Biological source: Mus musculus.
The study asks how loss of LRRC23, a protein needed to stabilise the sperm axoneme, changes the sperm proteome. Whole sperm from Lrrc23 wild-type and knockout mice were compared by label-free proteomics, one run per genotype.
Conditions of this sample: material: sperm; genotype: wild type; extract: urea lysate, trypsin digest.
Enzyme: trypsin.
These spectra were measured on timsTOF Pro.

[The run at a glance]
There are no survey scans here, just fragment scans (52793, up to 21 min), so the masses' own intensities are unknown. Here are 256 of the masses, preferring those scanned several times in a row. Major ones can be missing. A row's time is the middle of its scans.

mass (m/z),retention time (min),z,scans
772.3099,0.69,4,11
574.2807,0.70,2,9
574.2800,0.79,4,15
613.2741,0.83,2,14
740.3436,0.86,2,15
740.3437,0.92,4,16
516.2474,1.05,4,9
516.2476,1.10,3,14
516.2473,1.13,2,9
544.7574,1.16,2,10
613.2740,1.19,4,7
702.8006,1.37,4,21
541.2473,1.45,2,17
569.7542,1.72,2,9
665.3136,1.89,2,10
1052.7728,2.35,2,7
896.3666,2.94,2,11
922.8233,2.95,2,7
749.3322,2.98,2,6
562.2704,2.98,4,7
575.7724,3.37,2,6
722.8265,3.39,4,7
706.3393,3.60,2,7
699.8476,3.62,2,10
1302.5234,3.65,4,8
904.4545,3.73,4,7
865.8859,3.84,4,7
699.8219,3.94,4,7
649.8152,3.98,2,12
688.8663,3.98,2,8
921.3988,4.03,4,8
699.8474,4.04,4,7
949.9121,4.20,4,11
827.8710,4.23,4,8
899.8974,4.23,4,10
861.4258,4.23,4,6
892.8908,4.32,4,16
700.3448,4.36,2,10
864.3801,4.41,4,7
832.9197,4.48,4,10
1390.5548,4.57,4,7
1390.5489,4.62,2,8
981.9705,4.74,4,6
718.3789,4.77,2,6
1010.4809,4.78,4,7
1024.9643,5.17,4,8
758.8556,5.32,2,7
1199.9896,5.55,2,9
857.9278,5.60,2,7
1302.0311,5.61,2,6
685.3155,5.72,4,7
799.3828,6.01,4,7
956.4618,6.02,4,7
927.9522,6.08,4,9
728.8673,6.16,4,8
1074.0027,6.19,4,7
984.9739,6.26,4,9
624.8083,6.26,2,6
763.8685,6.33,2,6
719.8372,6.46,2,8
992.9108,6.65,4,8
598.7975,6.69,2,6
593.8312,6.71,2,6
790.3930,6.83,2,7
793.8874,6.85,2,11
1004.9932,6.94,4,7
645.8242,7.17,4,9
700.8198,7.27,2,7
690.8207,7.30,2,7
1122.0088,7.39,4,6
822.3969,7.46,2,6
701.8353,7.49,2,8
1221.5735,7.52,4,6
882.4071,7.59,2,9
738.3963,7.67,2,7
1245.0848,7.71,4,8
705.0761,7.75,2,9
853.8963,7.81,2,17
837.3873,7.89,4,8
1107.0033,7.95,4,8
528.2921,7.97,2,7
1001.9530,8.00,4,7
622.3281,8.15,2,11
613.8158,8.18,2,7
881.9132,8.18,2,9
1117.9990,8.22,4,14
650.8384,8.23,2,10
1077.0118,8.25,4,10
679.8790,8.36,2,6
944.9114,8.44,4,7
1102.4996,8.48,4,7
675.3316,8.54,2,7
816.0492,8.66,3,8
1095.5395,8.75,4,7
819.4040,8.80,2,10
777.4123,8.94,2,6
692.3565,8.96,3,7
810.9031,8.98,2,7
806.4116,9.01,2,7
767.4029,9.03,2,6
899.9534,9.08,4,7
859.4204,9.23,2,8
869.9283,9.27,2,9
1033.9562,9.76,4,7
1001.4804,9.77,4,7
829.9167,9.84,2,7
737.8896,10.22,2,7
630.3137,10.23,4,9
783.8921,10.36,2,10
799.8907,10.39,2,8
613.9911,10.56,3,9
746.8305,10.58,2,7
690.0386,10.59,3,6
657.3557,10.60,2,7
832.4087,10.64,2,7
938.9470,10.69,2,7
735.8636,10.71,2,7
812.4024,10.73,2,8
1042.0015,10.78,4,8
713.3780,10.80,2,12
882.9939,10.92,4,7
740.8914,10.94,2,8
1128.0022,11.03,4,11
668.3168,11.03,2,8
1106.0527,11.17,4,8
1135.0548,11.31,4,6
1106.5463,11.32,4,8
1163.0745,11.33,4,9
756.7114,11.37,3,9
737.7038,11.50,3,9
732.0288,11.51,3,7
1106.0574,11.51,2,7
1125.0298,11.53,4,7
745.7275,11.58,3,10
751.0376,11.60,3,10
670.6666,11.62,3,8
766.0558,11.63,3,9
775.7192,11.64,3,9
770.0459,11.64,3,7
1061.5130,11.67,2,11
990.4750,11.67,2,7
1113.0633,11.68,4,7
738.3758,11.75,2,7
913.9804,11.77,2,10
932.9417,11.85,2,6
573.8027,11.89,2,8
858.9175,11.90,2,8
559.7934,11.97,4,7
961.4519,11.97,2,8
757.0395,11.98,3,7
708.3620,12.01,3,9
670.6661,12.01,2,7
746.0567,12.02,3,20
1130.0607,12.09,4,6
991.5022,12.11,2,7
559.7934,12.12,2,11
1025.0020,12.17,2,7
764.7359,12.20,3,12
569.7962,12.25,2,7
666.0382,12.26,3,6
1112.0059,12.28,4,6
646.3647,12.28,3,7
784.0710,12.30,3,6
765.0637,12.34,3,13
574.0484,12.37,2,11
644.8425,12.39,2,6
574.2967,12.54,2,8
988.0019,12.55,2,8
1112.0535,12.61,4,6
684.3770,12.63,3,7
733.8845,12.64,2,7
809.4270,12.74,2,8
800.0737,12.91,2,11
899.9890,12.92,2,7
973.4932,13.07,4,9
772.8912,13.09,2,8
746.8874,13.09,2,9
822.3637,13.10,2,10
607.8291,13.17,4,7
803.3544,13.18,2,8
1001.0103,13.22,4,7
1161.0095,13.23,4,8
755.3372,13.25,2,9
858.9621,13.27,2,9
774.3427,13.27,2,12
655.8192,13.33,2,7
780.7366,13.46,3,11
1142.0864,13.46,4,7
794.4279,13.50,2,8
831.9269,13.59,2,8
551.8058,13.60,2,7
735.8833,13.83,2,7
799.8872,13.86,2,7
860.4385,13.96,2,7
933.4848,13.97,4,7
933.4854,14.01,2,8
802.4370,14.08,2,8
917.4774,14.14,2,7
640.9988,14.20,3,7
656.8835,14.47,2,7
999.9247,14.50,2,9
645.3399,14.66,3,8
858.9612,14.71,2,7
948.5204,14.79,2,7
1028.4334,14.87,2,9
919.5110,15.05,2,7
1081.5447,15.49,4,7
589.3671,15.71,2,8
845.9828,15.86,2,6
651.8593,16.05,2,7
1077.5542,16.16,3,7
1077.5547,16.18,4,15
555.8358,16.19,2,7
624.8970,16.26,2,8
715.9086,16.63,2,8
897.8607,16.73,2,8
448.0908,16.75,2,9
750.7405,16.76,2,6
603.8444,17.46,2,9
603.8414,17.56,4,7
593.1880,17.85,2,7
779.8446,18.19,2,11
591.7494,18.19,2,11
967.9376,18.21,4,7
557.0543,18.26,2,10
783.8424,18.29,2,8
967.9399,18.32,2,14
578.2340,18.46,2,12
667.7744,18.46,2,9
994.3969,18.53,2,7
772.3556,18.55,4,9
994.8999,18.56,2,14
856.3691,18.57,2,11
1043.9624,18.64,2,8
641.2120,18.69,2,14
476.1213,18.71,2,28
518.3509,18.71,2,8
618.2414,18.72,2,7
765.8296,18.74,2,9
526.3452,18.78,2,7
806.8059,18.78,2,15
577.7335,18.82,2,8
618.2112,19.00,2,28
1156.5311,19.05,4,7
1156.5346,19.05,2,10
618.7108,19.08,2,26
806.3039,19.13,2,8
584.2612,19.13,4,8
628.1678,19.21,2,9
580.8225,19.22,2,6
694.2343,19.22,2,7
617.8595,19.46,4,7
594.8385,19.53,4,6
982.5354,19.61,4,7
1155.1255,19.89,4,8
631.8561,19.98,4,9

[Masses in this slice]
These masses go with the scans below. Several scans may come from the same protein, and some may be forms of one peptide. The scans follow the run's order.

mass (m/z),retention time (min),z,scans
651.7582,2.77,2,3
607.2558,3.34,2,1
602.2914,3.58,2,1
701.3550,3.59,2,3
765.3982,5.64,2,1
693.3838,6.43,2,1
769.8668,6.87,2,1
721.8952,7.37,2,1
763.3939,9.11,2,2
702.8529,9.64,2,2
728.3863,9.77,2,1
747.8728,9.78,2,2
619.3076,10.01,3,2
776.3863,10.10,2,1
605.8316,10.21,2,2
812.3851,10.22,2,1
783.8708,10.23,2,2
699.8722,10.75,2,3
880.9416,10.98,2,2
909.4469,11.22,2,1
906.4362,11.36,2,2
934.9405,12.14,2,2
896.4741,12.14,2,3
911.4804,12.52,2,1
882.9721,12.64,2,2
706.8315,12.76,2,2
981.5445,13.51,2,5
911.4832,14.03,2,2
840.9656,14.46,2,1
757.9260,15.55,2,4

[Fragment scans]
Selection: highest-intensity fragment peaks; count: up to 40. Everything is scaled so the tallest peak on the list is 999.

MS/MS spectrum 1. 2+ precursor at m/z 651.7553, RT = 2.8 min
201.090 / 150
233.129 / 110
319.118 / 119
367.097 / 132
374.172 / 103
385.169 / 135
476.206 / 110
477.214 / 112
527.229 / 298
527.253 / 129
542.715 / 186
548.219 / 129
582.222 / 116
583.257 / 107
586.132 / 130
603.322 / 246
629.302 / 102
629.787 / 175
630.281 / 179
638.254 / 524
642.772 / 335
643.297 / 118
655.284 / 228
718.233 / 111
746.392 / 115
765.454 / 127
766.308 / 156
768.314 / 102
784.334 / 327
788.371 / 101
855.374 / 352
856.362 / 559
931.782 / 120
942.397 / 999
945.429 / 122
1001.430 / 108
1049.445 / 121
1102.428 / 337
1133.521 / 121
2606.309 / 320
Top candidate: no peptide assigned

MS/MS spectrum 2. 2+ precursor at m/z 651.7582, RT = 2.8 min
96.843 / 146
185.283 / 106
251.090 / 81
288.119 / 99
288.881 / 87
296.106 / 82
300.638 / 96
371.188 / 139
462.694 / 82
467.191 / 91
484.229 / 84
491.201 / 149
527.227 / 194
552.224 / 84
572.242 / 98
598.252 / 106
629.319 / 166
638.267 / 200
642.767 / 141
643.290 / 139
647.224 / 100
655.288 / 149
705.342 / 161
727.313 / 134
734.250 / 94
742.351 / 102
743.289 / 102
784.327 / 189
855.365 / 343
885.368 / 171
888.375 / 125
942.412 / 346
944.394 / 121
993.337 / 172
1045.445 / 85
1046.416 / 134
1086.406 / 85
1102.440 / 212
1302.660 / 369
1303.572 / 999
Top candidate: AEC[Carbamidomethyl]SAEQC[Carbamidomethyl]YK[Carbamidomethyl] - weak, 55%
Peaks accounted for:
y7: 942.412
y6: 855.365
y8: 1102.440
y4-NH3: 638.267
y3: 527.227
y5: 784.327
y4: 655.288
internal-SAE: 288.119
y7-H2O^2: 462.694

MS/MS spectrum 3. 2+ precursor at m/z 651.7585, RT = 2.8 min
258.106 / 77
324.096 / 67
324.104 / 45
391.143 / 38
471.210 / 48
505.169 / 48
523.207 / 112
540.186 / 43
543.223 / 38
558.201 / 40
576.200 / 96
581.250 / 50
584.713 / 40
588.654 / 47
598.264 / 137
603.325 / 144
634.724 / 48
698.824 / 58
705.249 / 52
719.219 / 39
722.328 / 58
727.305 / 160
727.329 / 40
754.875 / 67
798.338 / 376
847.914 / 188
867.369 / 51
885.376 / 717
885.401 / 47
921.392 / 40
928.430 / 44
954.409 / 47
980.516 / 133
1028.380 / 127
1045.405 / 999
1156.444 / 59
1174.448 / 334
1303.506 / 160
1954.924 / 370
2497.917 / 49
Top candidate: [Carbamidomethyl]-AEC[Carbamidomethyl]SAEQC[Carbamidomethyl]YK - strong, 85%
Peaks accounted for:
y8: 1045.405
y7: 885.376
y6: 798.338
y9: 1174.448
y5: 727.305
y4: 598.264
y8-NH3: 1028.380
y8^2: 523.207
b2: 258.106
y9-H2O: 1156.444
b6: 705.249
y7-H2O: 867.369
b4: 505.169
b5-H2O: 558.201

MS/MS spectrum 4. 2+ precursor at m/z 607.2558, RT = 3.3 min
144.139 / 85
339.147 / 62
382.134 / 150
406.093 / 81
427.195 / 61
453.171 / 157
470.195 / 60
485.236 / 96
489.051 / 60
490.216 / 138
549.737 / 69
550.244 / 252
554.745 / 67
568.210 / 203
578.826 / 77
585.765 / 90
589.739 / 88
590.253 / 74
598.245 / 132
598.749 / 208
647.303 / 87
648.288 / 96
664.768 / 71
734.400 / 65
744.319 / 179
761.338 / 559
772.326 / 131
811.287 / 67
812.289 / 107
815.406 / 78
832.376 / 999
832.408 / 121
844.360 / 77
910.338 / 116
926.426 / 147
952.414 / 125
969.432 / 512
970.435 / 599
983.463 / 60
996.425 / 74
Top candidate: DEHANEDVER - very strong, 99%
Peaks accounted for:
y7: 832.376
y8 iso1: 970.435
y6: 761.338
y8: 969.432
p-NH3^2: 598.749
y6-NH3: 744.319
b4: 453.171
b3: 382.134
p-H2O^2: 598.245
y8-NH3: 952.414
b8: 910.338
y5: 647.303
y9^2: 549.737
b7: 811.287

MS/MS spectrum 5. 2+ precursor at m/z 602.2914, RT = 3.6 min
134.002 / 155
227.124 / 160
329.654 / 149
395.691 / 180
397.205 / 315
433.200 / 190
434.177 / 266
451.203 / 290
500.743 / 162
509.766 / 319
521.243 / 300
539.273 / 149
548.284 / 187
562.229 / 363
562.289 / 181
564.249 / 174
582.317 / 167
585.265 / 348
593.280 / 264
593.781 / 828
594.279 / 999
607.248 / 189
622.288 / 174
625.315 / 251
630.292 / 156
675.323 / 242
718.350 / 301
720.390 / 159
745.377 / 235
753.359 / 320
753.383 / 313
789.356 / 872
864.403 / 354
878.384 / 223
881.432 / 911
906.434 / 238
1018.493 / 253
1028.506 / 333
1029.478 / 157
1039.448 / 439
Top candidate: QGHQQLDSYK - very strong, 99%
Peaks accounted for:
p-NH3^2 iso1: 594.279
y7: 881.432
b7-H2O: 789.356
p-NH3^2: 593.781
b9-H2O: 1039.448
b5-NH3: 562.229
y7-NH3: 864.403
y3: 397.205
y6: 753.383
b4: 451.203
b4-NH3: 434.177
p-H2O^2: 593.280
y8: 1018.493
y5: 625.315
b6-NH3: 675.323
y8-H2O^2: 500.743

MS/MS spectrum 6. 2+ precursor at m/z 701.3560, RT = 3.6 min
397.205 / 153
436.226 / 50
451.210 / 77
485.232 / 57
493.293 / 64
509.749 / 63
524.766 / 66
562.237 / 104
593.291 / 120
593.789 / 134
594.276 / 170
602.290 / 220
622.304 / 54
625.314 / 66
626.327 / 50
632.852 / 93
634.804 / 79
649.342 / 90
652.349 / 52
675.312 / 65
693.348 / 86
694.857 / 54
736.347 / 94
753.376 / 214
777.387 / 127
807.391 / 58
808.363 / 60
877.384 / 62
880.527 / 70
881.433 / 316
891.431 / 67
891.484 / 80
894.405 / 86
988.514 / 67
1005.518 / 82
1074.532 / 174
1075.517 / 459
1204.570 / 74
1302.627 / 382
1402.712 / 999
Against scan 5, the neutral mass is about 198.13 Da heavier. The peaks in common include scan 5's y3, y5, y6 and y7. Shifted by that mass: that scan's b4 to 649.342 (b6 here).
Top candidate: VVQGHQQLDSYK - very strong, 99%
Peaks accounted for:
y9: 1075.517
y11: 1302.627
y7: 881.433
y10^2: 602.290
y6: 753.376
b10-H2O: 1074.532
y3: 397.205
y10-NH3^2: 593.789
b7: 777.387
y10-H2O^2: 593.291
y6-NH3: 736.347
b6: 649.342
b9: 1005.518
y5: 625.314
y8^2: 509.749
internal-QQLD: 485.232

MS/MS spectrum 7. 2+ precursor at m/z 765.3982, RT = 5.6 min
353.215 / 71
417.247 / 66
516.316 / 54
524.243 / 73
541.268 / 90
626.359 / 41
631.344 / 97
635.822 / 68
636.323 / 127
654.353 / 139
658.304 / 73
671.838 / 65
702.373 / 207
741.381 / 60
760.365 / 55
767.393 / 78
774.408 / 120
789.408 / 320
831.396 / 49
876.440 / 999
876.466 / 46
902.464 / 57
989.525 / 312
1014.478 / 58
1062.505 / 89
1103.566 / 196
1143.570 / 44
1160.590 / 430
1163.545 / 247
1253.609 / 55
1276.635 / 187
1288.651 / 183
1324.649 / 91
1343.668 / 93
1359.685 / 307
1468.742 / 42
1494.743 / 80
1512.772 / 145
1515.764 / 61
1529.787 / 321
Top candidate: AVAQGNLSSADVQAAK - very strong, 99%
Peaks accounted for:
y9: 876.440
y12: 1160.590
p: 1529.787
y8: 789.408
y10: 989.525
y14: 1359.685
y7: 702.373
y11: 1103.566
y13: 1288.651
b7: 654.353
y13-NH3^2: 636.323
y6: 631.344
b6: 541.268
b6-NH3: 524.243
y13-H2O^2: 635.822
y4: 417.247
y14-NH3^2: 671.838
b8: 741.381
b11: 1014.478
y5: 516.316
y12-NH3: 1143.570
a7: 626.359

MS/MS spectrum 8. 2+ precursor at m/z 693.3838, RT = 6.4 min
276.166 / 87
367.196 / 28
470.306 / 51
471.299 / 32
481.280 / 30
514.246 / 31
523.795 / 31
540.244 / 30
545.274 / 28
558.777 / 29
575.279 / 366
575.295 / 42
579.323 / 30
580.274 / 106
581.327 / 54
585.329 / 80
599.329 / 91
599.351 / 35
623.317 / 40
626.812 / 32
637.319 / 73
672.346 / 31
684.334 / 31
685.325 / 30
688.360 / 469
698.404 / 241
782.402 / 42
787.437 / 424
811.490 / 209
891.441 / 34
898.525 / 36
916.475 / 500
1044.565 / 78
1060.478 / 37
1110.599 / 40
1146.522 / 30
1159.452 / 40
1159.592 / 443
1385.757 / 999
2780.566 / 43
Top candidate: LIDKEVISPDTR - very strong, 99%
Peaks accounted for:
p: 1385.757
y8: 916.475
y6: 688.360
y10: 1159.592
y7: 787.437
y5: 575.279
b6: 698.404
b7: 811.490
b5: 599.329
y2: 276.166
y9: 1044.565
b5-H2O: 581.327
b10: 1110.599
b8: 898.525

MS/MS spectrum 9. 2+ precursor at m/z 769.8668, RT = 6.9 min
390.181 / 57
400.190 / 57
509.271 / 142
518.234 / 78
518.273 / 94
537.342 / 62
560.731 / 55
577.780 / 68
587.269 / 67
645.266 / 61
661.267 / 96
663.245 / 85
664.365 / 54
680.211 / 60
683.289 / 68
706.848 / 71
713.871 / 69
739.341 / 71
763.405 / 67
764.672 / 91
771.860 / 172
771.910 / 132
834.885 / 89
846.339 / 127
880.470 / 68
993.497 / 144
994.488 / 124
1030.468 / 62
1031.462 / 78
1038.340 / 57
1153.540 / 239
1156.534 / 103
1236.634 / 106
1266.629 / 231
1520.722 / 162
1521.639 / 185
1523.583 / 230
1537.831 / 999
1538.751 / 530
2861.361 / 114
Top candidate: [Carbamidomethyl]-SQIC[Carbamidomethyl]DNAALYAQK - moderate, 70%
Peaks accounted for:
y10: 1153.540
y11: 1266.629
y9: 993.497
y4: 509.271
b7: 846.339
b5: 661.267
b9: 1030.468

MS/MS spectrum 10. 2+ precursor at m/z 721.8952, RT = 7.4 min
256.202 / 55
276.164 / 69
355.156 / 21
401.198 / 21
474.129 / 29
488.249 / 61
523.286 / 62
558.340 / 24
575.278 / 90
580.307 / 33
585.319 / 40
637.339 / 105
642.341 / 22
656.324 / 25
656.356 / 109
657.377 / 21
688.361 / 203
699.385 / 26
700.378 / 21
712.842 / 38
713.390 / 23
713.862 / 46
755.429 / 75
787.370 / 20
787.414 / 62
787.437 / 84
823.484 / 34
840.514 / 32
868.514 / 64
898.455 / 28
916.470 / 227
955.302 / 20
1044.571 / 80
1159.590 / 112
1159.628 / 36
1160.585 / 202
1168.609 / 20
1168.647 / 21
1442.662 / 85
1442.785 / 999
Compared with scan 8, the neutral mass is about 57.02 Da heavier. Shared peaks include scan 8's y2, y5, y6, y7, y8, y9 and y10. Shifted by that mass: scan 8's b5 to 656.356, b6 to 755.429, b7 to 868.514.
Top candidate: [Carbamidomethyl]-LIDKEVISPDTR - moderate, 70%
Peaks accounted for:
p: 1442.785
y8: 916.470
y6: 688.361
y10: 1159.590
b5: 656.356
y5: 575.278
y7: 787.437
y9: 1044.571
b6: 755.429
y2: 276.164
b7: 868.514
y4: 488.249
a2: 256.202
y10^2: 580.307
a7: 840.514
y8-H2O: 898.455
p-NH3^2: 713.390

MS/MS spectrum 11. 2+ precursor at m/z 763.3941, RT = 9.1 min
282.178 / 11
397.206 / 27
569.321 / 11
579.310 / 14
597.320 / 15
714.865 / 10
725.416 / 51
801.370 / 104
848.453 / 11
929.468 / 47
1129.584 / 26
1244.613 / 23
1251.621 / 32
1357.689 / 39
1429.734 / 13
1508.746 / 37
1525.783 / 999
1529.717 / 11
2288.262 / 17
Top candidate: PALDSLKPANEDQK - very strong, 99%
Peaks accounted for:
p: 1525.783
y7: 801.370
b7: 725.416
y8: 929.468
y12: 1357.689
b12: 1251.621
b4: 397.206
y10: 1129.584
y11: 1244.613
b6: 597.320
b6-H2O: 579.310
b3: 282.178
y13^2: 714.865

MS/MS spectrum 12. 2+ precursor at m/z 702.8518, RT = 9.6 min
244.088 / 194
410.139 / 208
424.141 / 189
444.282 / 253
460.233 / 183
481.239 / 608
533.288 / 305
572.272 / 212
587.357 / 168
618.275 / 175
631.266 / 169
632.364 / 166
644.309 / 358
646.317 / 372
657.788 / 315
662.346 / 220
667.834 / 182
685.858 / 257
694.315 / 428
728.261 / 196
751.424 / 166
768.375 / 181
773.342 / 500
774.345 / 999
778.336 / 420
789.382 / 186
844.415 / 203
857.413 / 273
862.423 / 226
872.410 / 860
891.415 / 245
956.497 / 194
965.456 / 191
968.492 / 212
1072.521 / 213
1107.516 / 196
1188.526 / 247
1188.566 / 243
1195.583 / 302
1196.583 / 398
Top candidate: unassigned

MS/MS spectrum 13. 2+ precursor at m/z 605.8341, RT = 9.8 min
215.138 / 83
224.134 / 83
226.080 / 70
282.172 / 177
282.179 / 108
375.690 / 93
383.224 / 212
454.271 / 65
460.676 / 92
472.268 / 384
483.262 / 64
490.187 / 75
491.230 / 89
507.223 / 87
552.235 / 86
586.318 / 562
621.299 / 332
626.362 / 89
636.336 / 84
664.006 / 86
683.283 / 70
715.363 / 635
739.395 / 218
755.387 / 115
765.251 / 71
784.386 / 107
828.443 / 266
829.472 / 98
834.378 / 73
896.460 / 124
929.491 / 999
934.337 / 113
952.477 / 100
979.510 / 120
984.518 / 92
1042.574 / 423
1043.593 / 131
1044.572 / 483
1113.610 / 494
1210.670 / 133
Top candidate: PAITLENPDIK - very strong, 99%
Peaks accounted for:
y8: 929.491
y6: 715.363
y5: 586.318
y10: 1113.610
y9: 1042.574
y7: 828.443
b7: 739.395
b4: 383.224
p: 1210.670
b3: 282.179
internal-IT: 215.138

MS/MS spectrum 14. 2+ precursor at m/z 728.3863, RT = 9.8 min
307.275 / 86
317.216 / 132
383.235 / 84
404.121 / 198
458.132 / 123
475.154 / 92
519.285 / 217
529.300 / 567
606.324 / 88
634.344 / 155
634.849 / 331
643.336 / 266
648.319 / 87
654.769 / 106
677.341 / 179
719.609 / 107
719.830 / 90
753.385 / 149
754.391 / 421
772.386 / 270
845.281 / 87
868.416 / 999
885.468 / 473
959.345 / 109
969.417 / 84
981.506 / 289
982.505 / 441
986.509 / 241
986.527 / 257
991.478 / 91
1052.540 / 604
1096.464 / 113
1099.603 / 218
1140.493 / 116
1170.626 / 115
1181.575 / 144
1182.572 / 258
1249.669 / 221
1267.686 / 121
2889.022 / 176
Top candidate: STPAITLENPDIK[Carbamidomethyl] - weak, 45% / STPAITLENPD[Carbamidomethyl]IK - very weak, 20%
Peaks accounted for, taking the likeliest candidate:
y4: 529.300
y7: 885.468
y6: 772.386
y5: 643.336
y8: 986.509
y11-H2O: 1249.669
y9: 1099.603
y11^2: 634.344
y2: 317.216
y11: 1267.686
y10: 1170.626

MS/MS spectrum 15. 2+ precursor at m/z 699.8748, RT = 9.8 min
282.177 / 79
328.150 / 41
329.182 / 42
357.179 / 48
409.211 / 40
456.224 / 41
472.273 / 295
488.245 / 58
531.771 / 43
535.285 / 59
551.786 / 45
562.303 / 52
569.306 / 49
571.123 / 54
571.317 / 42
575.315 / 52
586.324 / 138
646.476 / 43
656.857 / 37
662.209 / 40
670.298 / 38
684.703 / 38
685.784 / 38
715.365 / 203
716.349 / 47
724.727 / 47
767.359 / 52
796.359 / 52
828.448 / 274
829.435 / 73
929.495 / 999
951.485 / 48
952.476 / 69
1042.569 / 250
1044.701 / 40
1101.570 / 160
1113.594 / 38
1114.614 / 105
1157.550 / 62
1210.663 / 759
Relative to scan 13, the neutral mass is about 188.08 Da heavier. The peaks in common include that scan's y5, y6, y7, y8, y9 and y10. Shifted by that mass: that scan's b4 to 571.317 (b6 here).
Top candidate: STPAITLENPDIK - very strong, 99%
Peaks accounted for:
y8: 929.495
y11: 1210.663
y4: 472.273
y7: 828.448
y9: 1042.569
y6: 715.365
y5: 586.324
b4: 357.179
b6: 571.317
a4: 329.182
y10: 1113.594

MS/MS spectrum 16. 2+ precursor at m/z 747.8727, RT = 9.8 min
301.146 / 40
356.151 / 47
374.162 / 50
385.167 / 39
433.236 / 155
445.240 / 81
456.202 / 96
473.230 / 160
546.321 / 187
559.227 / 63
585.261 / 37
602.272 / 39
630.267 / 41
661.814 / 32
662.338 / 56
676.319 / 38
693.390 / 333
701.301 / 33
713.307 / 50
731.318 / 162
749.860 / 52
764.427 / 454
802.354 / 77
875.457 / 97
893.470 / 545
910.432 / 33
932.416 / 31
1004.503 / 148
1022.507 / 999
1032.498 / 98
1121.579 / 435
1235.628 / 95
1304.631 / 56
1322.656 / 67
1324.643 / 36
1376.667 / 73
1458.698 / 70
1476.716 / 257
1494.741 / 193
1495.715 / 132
Top candidate: TASNVEEAFINTAK - very strong, 99%
Peaks accounted for:
y9: 1022.507
y8: 893.470
y7: 764.427
y10: 1121.579
y6: 693.390
p: 1494.741
y5: 546.321
b7: 731.318
b5: 473.230
y4: 433.236
y9-H2O: 1004.503
y8-H2O: 875.457
b5-NH3: 456.202
y11: 1235.628
a5: 445.240
b8: 802.354
y13-NH3: 1376.667
y12: 1322.656
y12-H2O: 1304.631
b4: 374.162
b7-H2O: 713.307
b4-H2O: 356.151
b6: 602.272

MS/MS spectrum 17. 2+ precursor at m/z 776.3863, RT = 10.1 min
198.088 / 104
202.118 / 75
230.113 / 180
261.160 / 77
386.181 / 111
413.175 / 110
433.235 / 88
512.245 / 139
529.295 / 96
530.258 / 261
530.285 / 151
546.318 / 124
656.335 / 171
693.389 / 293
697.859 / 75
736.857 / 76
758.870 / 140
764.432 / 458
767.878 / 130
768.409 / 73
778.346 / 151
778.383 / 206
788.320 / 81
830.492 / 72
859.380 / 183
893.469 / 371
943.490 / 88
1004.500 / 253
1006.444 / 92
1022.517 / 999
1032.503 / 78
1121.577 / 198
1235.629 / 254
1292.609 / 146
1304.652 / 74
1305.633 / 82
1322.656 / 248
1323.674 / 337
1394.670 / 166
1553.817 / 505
Top candidate: [Carbamidomethyl]-TASNVEEAFINTAK - weak, 45%
Peaks accounted for:
y9: 1022.517
y7: 764.432
y8: 893.469
y6: 693.389
b5: 530.258
y11: 1235.629
y9-H2O: 1004.500
y12: 1322.656
y10: 1121.577
b8: 859.380
b2: 230.113
b5-H2O: 512.245
p-NH3^2: 767.878
y5: 546.318
b4-H2O: 413.175
y5-NH3: 529.295
b9: 1006.444
y4: 433.235
y12-NH3: 1305.633
internal-FI: 261.160
a2: 202.118
y12-H2O: 1304.652

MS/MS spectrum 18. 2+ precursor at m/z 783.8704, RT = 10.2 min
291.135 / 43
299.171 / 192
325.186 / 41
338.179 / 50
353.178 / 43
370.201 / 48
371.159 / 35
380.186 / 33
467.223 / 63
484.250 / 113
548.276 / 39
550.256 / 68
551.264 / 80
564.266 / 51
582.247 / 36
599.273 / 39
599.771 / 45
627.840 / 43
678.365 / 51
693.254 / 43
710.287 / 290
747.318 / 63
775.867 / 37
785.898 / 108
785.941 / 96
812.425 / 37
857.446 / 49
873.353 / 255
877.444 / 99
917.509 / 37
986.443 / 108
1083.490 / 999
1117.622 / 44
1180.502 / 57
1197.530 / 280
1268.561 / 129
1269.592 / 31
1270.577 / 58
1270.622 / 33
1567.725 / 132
Top candidate: NALANPLYC[Carbamidomethyl]PDYR - very strong, 99%
Peaks accounted for:
y8: 1083.490
y5: 710.287
y9: 1197.530
y6: 873.353
b3: 299.171
y10: 1268.561
b5: 484.250
y7: 986.443
y4: 550.256
b5-NH3: 467.223
y9-NH3: 1180.502
y2: 338.179
b8: 857.446
b4: 370.201
y9^2 iso1: 599.771
y5-NH3: 693.254
b4-NH3: 353.178
internal-NPL: 325.186
y9^2: 599.273

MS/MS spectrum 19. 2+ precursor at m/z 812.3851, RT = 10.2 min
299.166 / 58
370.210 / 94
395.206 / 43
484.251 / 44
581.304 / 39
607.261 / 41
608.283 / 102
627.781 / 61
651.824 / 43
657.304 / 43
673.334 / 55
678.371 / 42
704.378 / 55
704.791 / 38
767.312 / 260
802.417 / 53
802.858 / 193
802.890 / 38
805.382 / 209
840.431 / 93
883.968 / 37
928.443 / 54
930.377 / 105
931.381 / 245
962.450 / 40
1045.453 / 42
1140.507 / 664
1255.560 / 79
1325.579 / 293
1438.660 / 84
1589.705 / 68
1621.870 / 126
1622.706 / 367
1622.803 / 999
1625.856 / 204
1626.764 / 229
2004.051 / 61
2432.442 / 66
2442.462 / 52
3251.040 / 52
Top candidate: NALANPLYC[Carbamidomethyl]PD[Carbamidomethyl]YR - weak, 40%
Peaks accounted for:
y8: 1140.507
y10: 1325.579
y5: 767.312
y6: 930.377
b4: 370.210
b8-NH3: 840.431
y11: 1438.660
y9^2: 627.781
b3: 299.166
b5: 484.251
b6: 581.304

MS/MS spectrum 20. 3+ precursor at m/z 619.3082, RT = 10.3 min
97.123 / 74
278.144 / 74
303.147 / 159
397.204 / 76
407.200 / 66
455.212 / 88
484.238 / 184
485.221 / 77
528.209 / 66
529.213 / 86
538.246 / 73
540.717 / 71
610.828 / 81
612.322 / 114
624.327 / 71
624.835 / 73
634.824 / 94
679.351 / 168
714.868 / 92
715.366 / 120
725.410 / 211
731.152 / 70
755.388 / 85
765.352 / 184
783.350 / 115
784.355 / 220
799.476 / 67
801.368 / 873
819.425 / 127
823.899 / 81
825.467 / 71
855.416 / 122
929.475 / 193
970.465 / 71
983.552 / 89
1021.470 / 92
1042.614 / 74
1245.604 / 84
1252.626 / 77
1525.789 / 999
Top candidate: [Carbamidomethyl]-C[Carbamidomethyl]IPALDSLKPANEDQK - very weak, 35%
Peaks accounted for:
y14: 1525.789
y7: 801.368
y7-NH3: 784.355
y8: 929.475
internal-PALDS: 484.238
y12^2: 679.351
a2: 303.147
b15^2: 855.416
y13^2 iso1: 715.366
y7-H2O: 783.350
b5: 612.322
y13^2: 714.868

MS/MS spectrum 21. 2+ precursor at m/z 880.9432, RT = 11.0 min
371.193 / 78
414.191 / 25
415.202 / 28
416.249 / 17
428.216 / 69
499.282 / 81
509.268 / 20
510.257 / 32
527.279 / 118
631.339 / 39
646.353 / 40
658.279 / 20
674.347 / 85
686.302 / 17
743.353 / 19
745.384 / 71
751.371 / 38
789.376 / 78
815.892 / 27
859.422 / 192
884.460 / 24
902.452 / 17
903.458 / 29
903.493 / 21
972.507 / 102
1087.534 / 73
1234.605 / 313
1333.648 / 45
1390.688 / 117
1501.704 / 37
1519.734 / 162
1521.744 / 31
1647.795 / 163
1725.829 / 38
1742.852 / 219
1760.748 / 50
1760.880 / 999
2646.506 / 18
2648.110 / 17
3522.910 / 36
Top candidate: IQEGVFDINNEANGIK - very strong, 99%
Peaks accounted for:
p: 1760.880
y11: 1234.605
y8: 859.422
y15: 1647.795
y14: 1519.734
b5: 527.279
y13: 1390.688
y9: 972.507
b6: 674.347
a5: 499.282
b3: 371.193
b7: 789.376
y10: 1087.534
y7: 745.384
b4: 428.216
a6: 646.353
y6: 631.339
y14-H2O^2: 751.371
b14: 1501.704
b5-NH3: 510.257
y15-NH3^2: 815.892
b8-H2O: 884.460
b5-H2O: 509.268
b8: 902.452

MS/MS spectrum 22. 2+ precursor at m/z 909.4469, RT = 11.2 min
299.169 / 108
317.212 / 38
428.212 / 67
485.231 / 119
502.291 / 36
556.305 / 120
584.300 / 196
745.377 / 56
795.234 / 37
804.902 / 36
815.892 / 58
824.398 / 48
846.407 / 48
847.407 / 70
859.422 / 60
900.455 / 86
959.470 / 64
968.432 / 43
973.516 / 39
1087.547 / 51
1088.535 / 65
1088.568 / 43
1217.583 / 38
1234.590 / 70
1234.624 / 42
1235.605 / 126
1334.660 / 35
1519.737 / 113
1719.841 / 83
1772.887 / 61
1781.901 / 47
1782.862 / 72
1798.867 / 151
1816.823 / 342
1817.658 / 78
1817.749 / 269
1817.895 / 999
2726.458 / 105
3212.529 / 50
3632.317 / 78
Against scan 21, the neutral mass is about 57.01 Da heavier. The peaks in common include that scan's y7, y8, y10, y11 and y14. Moved by the same mass: scan 21's b4 to 485.231, b5 to 584.300, b8 to 959.470.
Top candidate: [Carbamidomethyl]-IQEGVFDINNEANGIK - strong, 90%
Peaks accounted for:
p: 1817.895
b5: 584.300
a5: 556.305
b4: 485.231
y14: 1519.737
b2: 299.169
p-H2O^2: 900.455
y11: 1234.590
b3: 428.212
b8: 959.470
y8: 859.422
y15-NH3^2: 815.892
y7: 745.377
y10: 1087.547
y15^2: 824.398
b7: 846.407
y3: 317.212
y11-NH3: 1217.583
y5: 502.291

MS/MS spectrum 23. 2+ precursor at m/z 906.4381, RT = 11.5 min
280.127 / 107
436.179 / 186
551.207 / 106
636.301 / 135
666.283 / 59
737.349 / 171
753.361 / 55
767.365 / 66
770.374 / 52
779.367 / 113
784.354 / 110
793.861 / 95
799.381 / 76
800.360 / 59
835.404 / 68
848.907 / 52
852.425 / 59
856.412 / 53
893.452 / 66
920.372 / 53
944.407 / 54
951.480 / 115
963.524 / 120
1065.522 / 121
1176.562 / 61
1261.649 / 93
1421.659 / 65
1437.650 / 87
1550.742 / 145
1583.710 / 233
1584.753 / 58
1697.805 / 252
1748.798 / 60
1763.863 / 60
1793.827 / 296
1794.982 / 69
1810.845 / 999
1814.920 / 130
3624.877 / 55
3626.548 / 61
Top candidate: NLFEDQNTLTSIC[Carbamidomethyl]EK - strong, 90%
Peaks accounted for:
y14: 1697.805
y6: 737.349
y5: 636.301
y9: 1065.522
y8: 951.480
y13-NH3^2: 784.354
y12: 1437.650
b10: 1176.562
b8-H2O: 944.407

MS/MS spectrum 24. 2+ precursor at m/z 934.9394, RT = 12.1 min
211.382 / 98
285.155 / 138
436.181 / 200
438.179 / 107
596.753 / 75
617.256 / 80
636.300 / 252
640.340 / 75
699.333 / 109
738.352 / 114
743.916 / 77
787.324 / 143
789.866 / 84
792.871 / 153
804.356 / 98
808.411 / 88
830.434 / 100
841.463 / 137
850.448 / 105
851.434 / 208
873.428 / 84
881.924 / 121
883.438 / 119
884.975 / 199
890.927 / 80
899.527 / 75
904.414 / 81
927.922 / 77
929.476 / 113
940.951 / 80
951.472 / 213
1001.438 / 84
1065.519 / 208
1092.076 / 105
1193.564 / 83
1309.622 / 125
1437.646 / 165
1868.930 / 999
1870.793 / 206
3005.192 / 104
Against scan 23, this peptide measures about 57.00 Da heavier. The peaks in common include scan 23's y5, y8, y9 and y12.
Top candidate: [Carbamidomethyl]-NLFEDQNTLTSIC[Carbamidomethyl]EK - moderate, 70%
Peaks accounted for:
y5: 636.300
y8: 951.472
y9: 1065.519
y3: 436.181
y12: 1437.646
y13^2: 792.871
b6-NH3: 787.324
b2: 285.155
y7: 850.448
b6: 804.356
b8-H2O: 1001.438
y10: 1193.564

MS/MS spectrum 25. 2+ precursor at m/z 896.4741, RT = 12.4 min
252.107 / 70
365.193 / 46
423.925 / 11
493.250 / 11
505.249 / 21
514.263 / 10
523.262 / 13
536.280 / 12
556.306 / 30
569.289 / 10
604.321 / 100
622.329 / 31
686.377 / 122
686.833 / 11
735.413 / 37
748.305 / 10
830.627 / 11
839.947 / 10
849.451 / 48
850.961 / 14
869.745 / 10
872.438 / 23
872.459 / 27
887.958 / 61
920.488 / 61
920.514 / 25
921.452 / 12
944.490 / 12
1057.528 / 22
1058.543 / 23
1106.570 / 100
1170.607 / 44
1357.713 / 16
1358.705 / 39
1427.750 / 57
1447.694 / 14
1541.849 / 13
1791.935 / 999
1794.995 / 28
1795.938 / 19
Top candidate: [Carbamidomethyl]-GHIASVLNAWPEDVVK - weak, 55% / GH[Carbamidomethyl]IASVLNAWPEDVVK - very weak, 20%
Peaks accounted for, taking the likeliest candidate:
p: 1791.935
y6: 686.377
b10: 1106.570
b6-H2O: 604.321
b2: 252.107
p-NH3^2: 887.958
b9: 920.488
y13: 1427.750
b8: 849.451
b3: 365.193
y10: 1170.607
b7: 735.413
b6: 622.329
y7: 872.459
y9: 1057.528
b5-H2O: 505.249
b13: 1447.694
b5: 523.262

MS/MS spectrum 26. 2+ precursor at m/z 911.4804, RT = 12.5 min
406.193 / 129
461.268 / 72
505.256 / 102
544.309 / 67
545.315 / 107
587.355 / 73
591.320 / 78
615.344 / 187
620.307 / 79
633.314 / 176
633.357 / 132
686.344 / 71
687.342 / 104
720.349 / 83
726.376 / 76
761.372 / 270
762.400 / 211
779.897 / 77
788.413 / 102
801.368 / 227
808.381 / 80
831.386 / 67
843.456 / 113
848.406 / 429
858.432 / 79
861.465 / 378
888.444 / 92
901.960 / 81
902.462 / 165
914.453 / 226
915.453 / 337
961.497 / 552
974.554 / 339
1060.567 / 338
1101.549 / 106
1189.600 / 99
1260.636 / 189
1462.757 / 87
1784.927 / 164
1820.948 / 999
Top candidate: VFLTTAEVISQQVSD[Carbamidomethyl]K - moderate, 70%
Peaks accounted for:
y8: 961.497
y7: 848.406
b8: 861.465
b9: 974.554
y9: 1060.567
y6: 761.372
b7: 762.400
y11: 1260.636
b6-H2O: 615.344
y5: 633.314
p-H2O^2: 902.462
b6: 633.357
y3: 406.193
b8-H2O: 843.456
y4: 505.256
y14^2: 788.413
y10: 1189.600
y13: 1462.757
y14-NH3^2: 779.897
b4: 461.268
b5-H2O: 544.309
y7-NH3: 831.386

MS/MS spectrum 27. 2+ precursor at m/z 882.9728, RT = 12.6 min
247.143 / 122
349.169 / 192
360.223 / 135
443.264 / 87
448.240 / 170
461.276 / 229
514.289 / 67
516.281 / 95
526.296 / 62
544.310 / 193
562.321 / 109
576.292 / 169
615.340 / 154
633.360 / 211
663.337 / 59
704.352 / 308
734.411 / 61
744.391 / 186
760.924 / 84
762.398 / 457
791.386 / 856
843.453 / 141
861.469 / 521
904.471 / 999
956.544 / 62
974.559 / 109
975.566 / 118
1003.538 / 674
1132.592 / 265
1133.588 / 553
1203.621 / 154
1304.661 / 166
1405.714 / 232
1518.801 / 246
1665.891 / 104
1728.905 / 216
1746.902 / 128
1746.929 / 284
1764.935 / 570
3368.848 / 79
Top candidate: VFLTTAEVISQQVSDK - very strong, 99%
Peaks accounted for:
y8: 904.471
y7: 791.386
y9: 1003.538
p: 1764.935
b8: 861.469
b7: 762.398
y6: 704.352
y10: 1132.592
y14: 1518.801
y13: 1405.714
b4: 461.276
b6: 633.360
b5-H2O: 544.310
y3: 349.169
b7-H2O: 744.391
y4: 448.240
y5: 576.292
y12: 1304.661
b6-H2O: 615.340
y11: 1203.621
b8-H2O: 843.453
b3: 360.223
b2: 247.143
b9 iso1: 975.566
b9: 974.559
b5: 562.321
y15: 1665.891
b4-H2O: 443.264
b9-H2O: 956.544
a7: 734.411

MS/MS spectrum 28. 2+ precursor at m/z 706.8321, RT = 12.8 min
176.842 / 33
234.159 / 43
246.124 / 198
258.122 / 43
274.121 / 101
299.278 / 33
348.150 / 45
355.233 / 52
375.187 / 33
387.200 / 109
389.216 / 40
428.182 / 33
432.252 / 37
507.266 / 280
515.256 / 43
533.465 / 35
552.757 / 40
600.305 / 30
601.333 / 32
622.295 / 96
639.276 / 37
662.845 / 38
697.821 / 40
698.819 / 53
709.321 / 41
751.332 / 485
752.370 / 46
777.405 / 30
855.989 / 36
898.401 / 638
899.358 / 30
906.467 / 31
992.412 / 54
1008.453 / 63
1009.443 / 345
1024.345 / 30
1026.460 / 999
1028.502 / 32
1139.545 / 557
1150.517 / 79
Top candidate: C[Carbamidomethyl]LIQFEDFANR - very strong, 99%
Peaks accounted for:
y8: 1026.460
y7: 898.401
y9: 1139.545
y6: 751.332
y8-NH3: 1009.443
y4: 507.266
a2: 246.124
b3: 387.200
b2: 274.121
y5: 622.295
y8-H2O: 1008.453
internal-LIQ: 355.233
b4: 515.256
internal-IQF: 389.216
p-H2O^2: 697.821

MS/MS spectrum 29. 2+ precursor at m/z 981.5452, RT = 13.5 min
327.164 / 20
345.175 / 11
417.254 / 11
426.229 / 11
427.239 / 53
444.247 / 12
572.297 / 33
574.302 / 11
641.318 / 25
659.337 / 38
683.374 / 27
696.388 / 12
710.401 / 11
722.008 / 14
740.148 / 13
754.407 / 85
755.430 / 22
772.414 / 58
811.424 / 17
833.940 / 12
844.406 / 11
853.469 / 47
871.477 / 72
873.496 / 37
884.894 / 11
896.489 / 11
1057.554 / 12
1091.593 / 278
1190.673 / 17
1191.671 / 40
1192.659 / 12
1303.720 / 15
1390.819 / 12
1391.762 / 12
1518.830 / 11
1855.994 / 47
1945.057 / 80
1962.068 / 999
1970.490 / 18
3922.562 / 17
Top candidate: [Carbamidomethyl]-ISSVQSIVPALEIANAHR - very weak, 35%
Peaks accounted for:
p: 1962.068
y10: 1091.593
b7-H2O: 754.407
b8: 871.477
b7: 772.414
b8-H2O: 853.469
b6: 659.337
b5: 572.297
b6-H2O: 641.318
b3-H2O: 327.164
y11: 1190.673
b4: 444.247
y14: 1518.830
b4-H2O: 426.229
y17^2: 896.489
b3: 345.175

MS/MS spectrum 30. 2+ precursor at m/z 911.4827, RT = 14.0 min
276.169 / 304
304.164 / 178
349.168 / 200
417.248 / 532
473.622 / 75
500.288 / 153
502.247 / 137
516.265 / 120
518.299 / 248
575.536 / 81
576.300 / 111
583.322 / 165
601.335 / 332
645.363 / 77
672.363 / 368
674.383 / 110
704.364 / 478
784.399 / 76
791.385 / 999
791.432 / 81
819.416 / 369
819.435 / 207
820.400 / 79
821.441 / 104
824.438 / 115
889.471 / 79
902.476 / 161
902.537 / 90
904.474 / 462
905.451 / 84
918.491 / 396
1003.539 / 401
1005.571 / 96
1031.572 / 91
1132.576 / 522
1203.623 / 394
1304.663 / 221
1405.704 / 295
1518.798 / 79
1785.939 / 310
Against scan 27, this peptide measures about 57.02 Da heavier. Shared peaks include scan 27's y7, y8, y9, y10, y11, y12, y13 and y14. Shifted by that mass: that scan's b2 to 304.164, b3 to 417.248, b4 to 518.299, b7 to 819.416, b8 to 918.491.
Top candidate: [Carbamidomethyl]-VFLTTAEVISQQVSDK - moderate, 75%
Peaks accounted for:
y7: 791.385
b3: 417.248
y10: 1132.576
y6: 704.364
y8: 904.474
y9: 1003.539
b8: 918.491
y11: 1203.623
b7: 819.416
b6-H2O: 672.363
b5-H2O: 601.335
a2: 276.169
y13: 1405.704
b4: 518.299
y12: 1304.663
y3: 349.168
b2: 304.164
p-H2O^2: 902.476
b4-H2O: 500.288
y15-H2O^2: 824.438
y5: 576.300
b9: 1031.572
a7: 791.432
y14: 1518.798

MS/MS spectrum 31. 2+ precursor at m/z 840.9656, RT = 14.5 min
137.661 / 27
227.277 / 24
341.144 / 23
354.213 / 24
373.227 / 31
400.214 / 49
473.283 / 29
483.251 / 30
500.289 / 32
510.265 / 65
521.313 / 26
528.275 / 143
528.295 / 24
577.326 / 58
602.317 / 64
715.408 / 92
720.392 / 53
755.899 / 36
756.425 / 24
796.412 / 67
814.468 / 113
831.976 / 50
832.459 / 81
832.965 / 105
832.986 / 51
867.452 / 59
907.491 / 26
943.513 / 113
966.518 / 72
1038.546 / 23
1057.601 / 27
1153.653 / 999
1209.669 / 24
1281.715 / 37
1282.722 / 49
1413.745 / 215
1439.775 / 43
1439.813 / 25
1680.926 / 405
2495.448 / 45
Top candidate: [Carbamidomethyl]-LAGTQPLEVLEAVQR - moderate, 70%
Peaks accounted for:
y10: 1153.653
p: 1680.926
b5: 528.275
y8: 943.513
y7: 814.468
p-NH3^2 iso1: 832.965
y6: 715.408
p-NH3^2: 832.459
b9: 966.518
b5-H2O: 510.265
y5: 602.317
b8: 867.452
y10^2: 577.326
y13^2: 720.392
b4: 400.214
y11 iso1: 1282.722
y13: 1439.775
y11: 1281.715
y14^2: 755.899
y4: 473.283

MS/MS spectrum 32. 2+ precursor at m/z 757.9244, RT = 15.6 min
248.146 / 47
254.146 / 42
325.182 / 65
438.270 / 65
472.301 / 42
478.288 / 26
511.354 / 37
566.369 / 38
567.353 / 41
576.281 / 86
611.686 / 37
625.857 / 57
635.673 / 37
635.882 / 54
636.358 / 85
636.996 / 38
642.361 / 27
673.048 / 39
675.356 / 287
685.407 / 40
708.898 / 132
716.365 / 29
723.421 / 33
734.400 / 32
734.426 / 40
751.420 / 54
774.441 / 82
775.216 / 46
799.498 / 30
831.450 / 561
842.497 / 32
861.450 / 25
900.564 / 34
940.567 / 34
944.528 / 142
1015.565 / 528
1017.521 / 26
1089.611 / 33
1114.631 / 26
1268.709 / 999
Top candidate: VFPGVALGVVAC[Carbamidomethyl]GLR - very strong, 99%
Peaks accounted for:
y13: 1268.709
y8: 831.450
y10: 1015.565
y6: 675.356
y9: 944.528
y5: 576.281
internal-PGVA: 325.182
internal-PGVAL: 438.270
internal-PGV: 254.146
b8-H2O: 723.421
y11: 1114.631

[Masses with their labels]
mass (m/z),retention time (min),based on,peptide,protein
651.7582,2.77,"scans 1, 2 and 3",[Carbamidomethyl]-AEC[Carbamidomethyl]SAEQC[Carbamidomethyl]YK,Me1
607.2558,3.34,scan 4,DEHANEDVER,Rab10
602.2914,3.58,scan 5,QGHQQLDSYK,Uba1
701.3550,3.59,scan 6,VVQGHQQLDSYK,Uba1
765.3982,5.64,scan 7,AVAQGNLSSADVQAAK,Uqcrc2
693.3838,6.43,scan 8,LIDKEVISPDTR,Cyb5r3
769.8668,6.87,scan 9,[Carbamidomethyl]-SQIC[Carbamidomethyl]DNAALYAQK (uncertain),"Cse1l, if the peptide is right"
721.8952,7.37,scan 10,[Carbamidomethyl]-LIDKEVISPDTR (uncertain),"Cyb5r3, if the peptide is right"
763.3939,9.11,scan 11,PALDSLKPANEDQK,Hspd1
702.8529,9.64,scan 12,no label,-
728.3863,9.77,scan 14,STPAITLENPDIK[Carbamidomethyl] (only a guess),"Cyb5r3, if the peptide is right"
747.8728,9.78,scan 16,TASNVEEAFINTAK,Rab2a
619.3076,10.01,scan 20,[Carbamidomethyl]-C[Carbamidomethyl]IPALDSLKPANEDQK (only a guess),"Hspd1, if the peptide is right"
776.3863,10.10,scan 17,[Carbamidomethyl]-TASNVEEAFINTAK (only a guess),"Rab2a, if the peptide is right"
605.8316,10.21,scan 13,PAITLENPDIK,Cyb5r3
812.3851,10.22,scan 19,NALANPLYC[Carbamidomethyl]PD[Carbamidomethyl]YR (only a guess),"Uqcrc2, if the peptide is right"
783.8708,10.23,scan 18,NALANPLYC[Carbamidomethyl]PDYR,Uqcrc2
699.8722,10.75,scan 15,STPAITLENPDIK,Cyb5r3
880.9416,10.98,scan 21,IQEGVFDINNEANGIK,Rab2a
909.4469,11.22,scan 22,[Carbamidomethyl]-IQEGVFDINNEANGIK,Rab2a
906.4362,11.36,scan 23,NLFEDQNTLTSIC[Carbamidomethyl]EK,Cse1l
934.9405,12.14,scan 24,[Carbamidomethyl]-NLFEDQNTLTSIC[Carbamidomethyl]EK (uncertain),"Cse1l, if the peptide is right"
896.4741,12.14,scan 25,[Carbamidomethyl]-GHIASVLNAWPEDVVK (uncertain),"Me1, if the peptide is right"
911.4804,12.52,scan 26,VFLTTAEVISQQVSD[Carbamidomethyl]K (uncertain),"Me1, if the peptide is right"
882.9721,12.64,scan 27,VFLTTAEVISQQVSDK,Me1
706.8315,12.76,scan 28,C[Carbamidomethyl]LIQFEDFANR,Me1
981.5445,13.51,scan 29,[Carbamidomethyl]-ISSVQSIVPALEIANAHR (only a guess),"Hspd1, if the peptide is right"
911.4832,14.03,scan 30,[Carbamidomethyl]-VFLTTAEVISQQVSDK (uncertain),"Me1, if the peptide is right"
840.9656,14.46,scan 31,[Carbamidomethyl]-LAGTQPLEVLEAVQR (uncertain),"Uba1, if the peptide is right"
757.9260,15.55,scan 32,VFPGVALGVVAC[Carbamidomethyl]GLR,Me1

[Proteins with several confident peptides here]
- Scans 3, 27, 28 and 32: 4 peptides of NADP-dependent malic enzyme (Me1, P06801). These scans cover residues 240-250, 413-422, 457-471 and 477-492 of its 572 residues. Scans 2, 25, 26 and 30 may belong here too.
- Scans 5 and 6: 2 peptides of Ubiquitin-like modifier-activating enzyme 1 (Uba1, Q02053). These scans cover residues 912-923 of its 1058 residues. Scan 31 may belong here too.
- Scans 7 and 18: 2 peptides of Cytochrome b-c1 complex subunit 2, mitochondrial (Uqcrc2, Q9DB77). These scans cover residues 184-196 and 360-375 of its 453 residues. Scan 19 may belong here too.
- Scans 8, 13 and 15: 3 peptides of NADH-cytochrome b5 reductase 3 (Cyb5r3, Q9DCN2). These scans cover residues 30-42 and 47-58 of its 301 residues. Scans 10 and 14 may belong here too.
- Scans 16, 21 and 22: 2 peptides of Ras-related protein Rab-2A (Rab2a, P53994). These scans cover residues 152-165 and 171-186 of its 212 residues. Scan 17 may belong here too.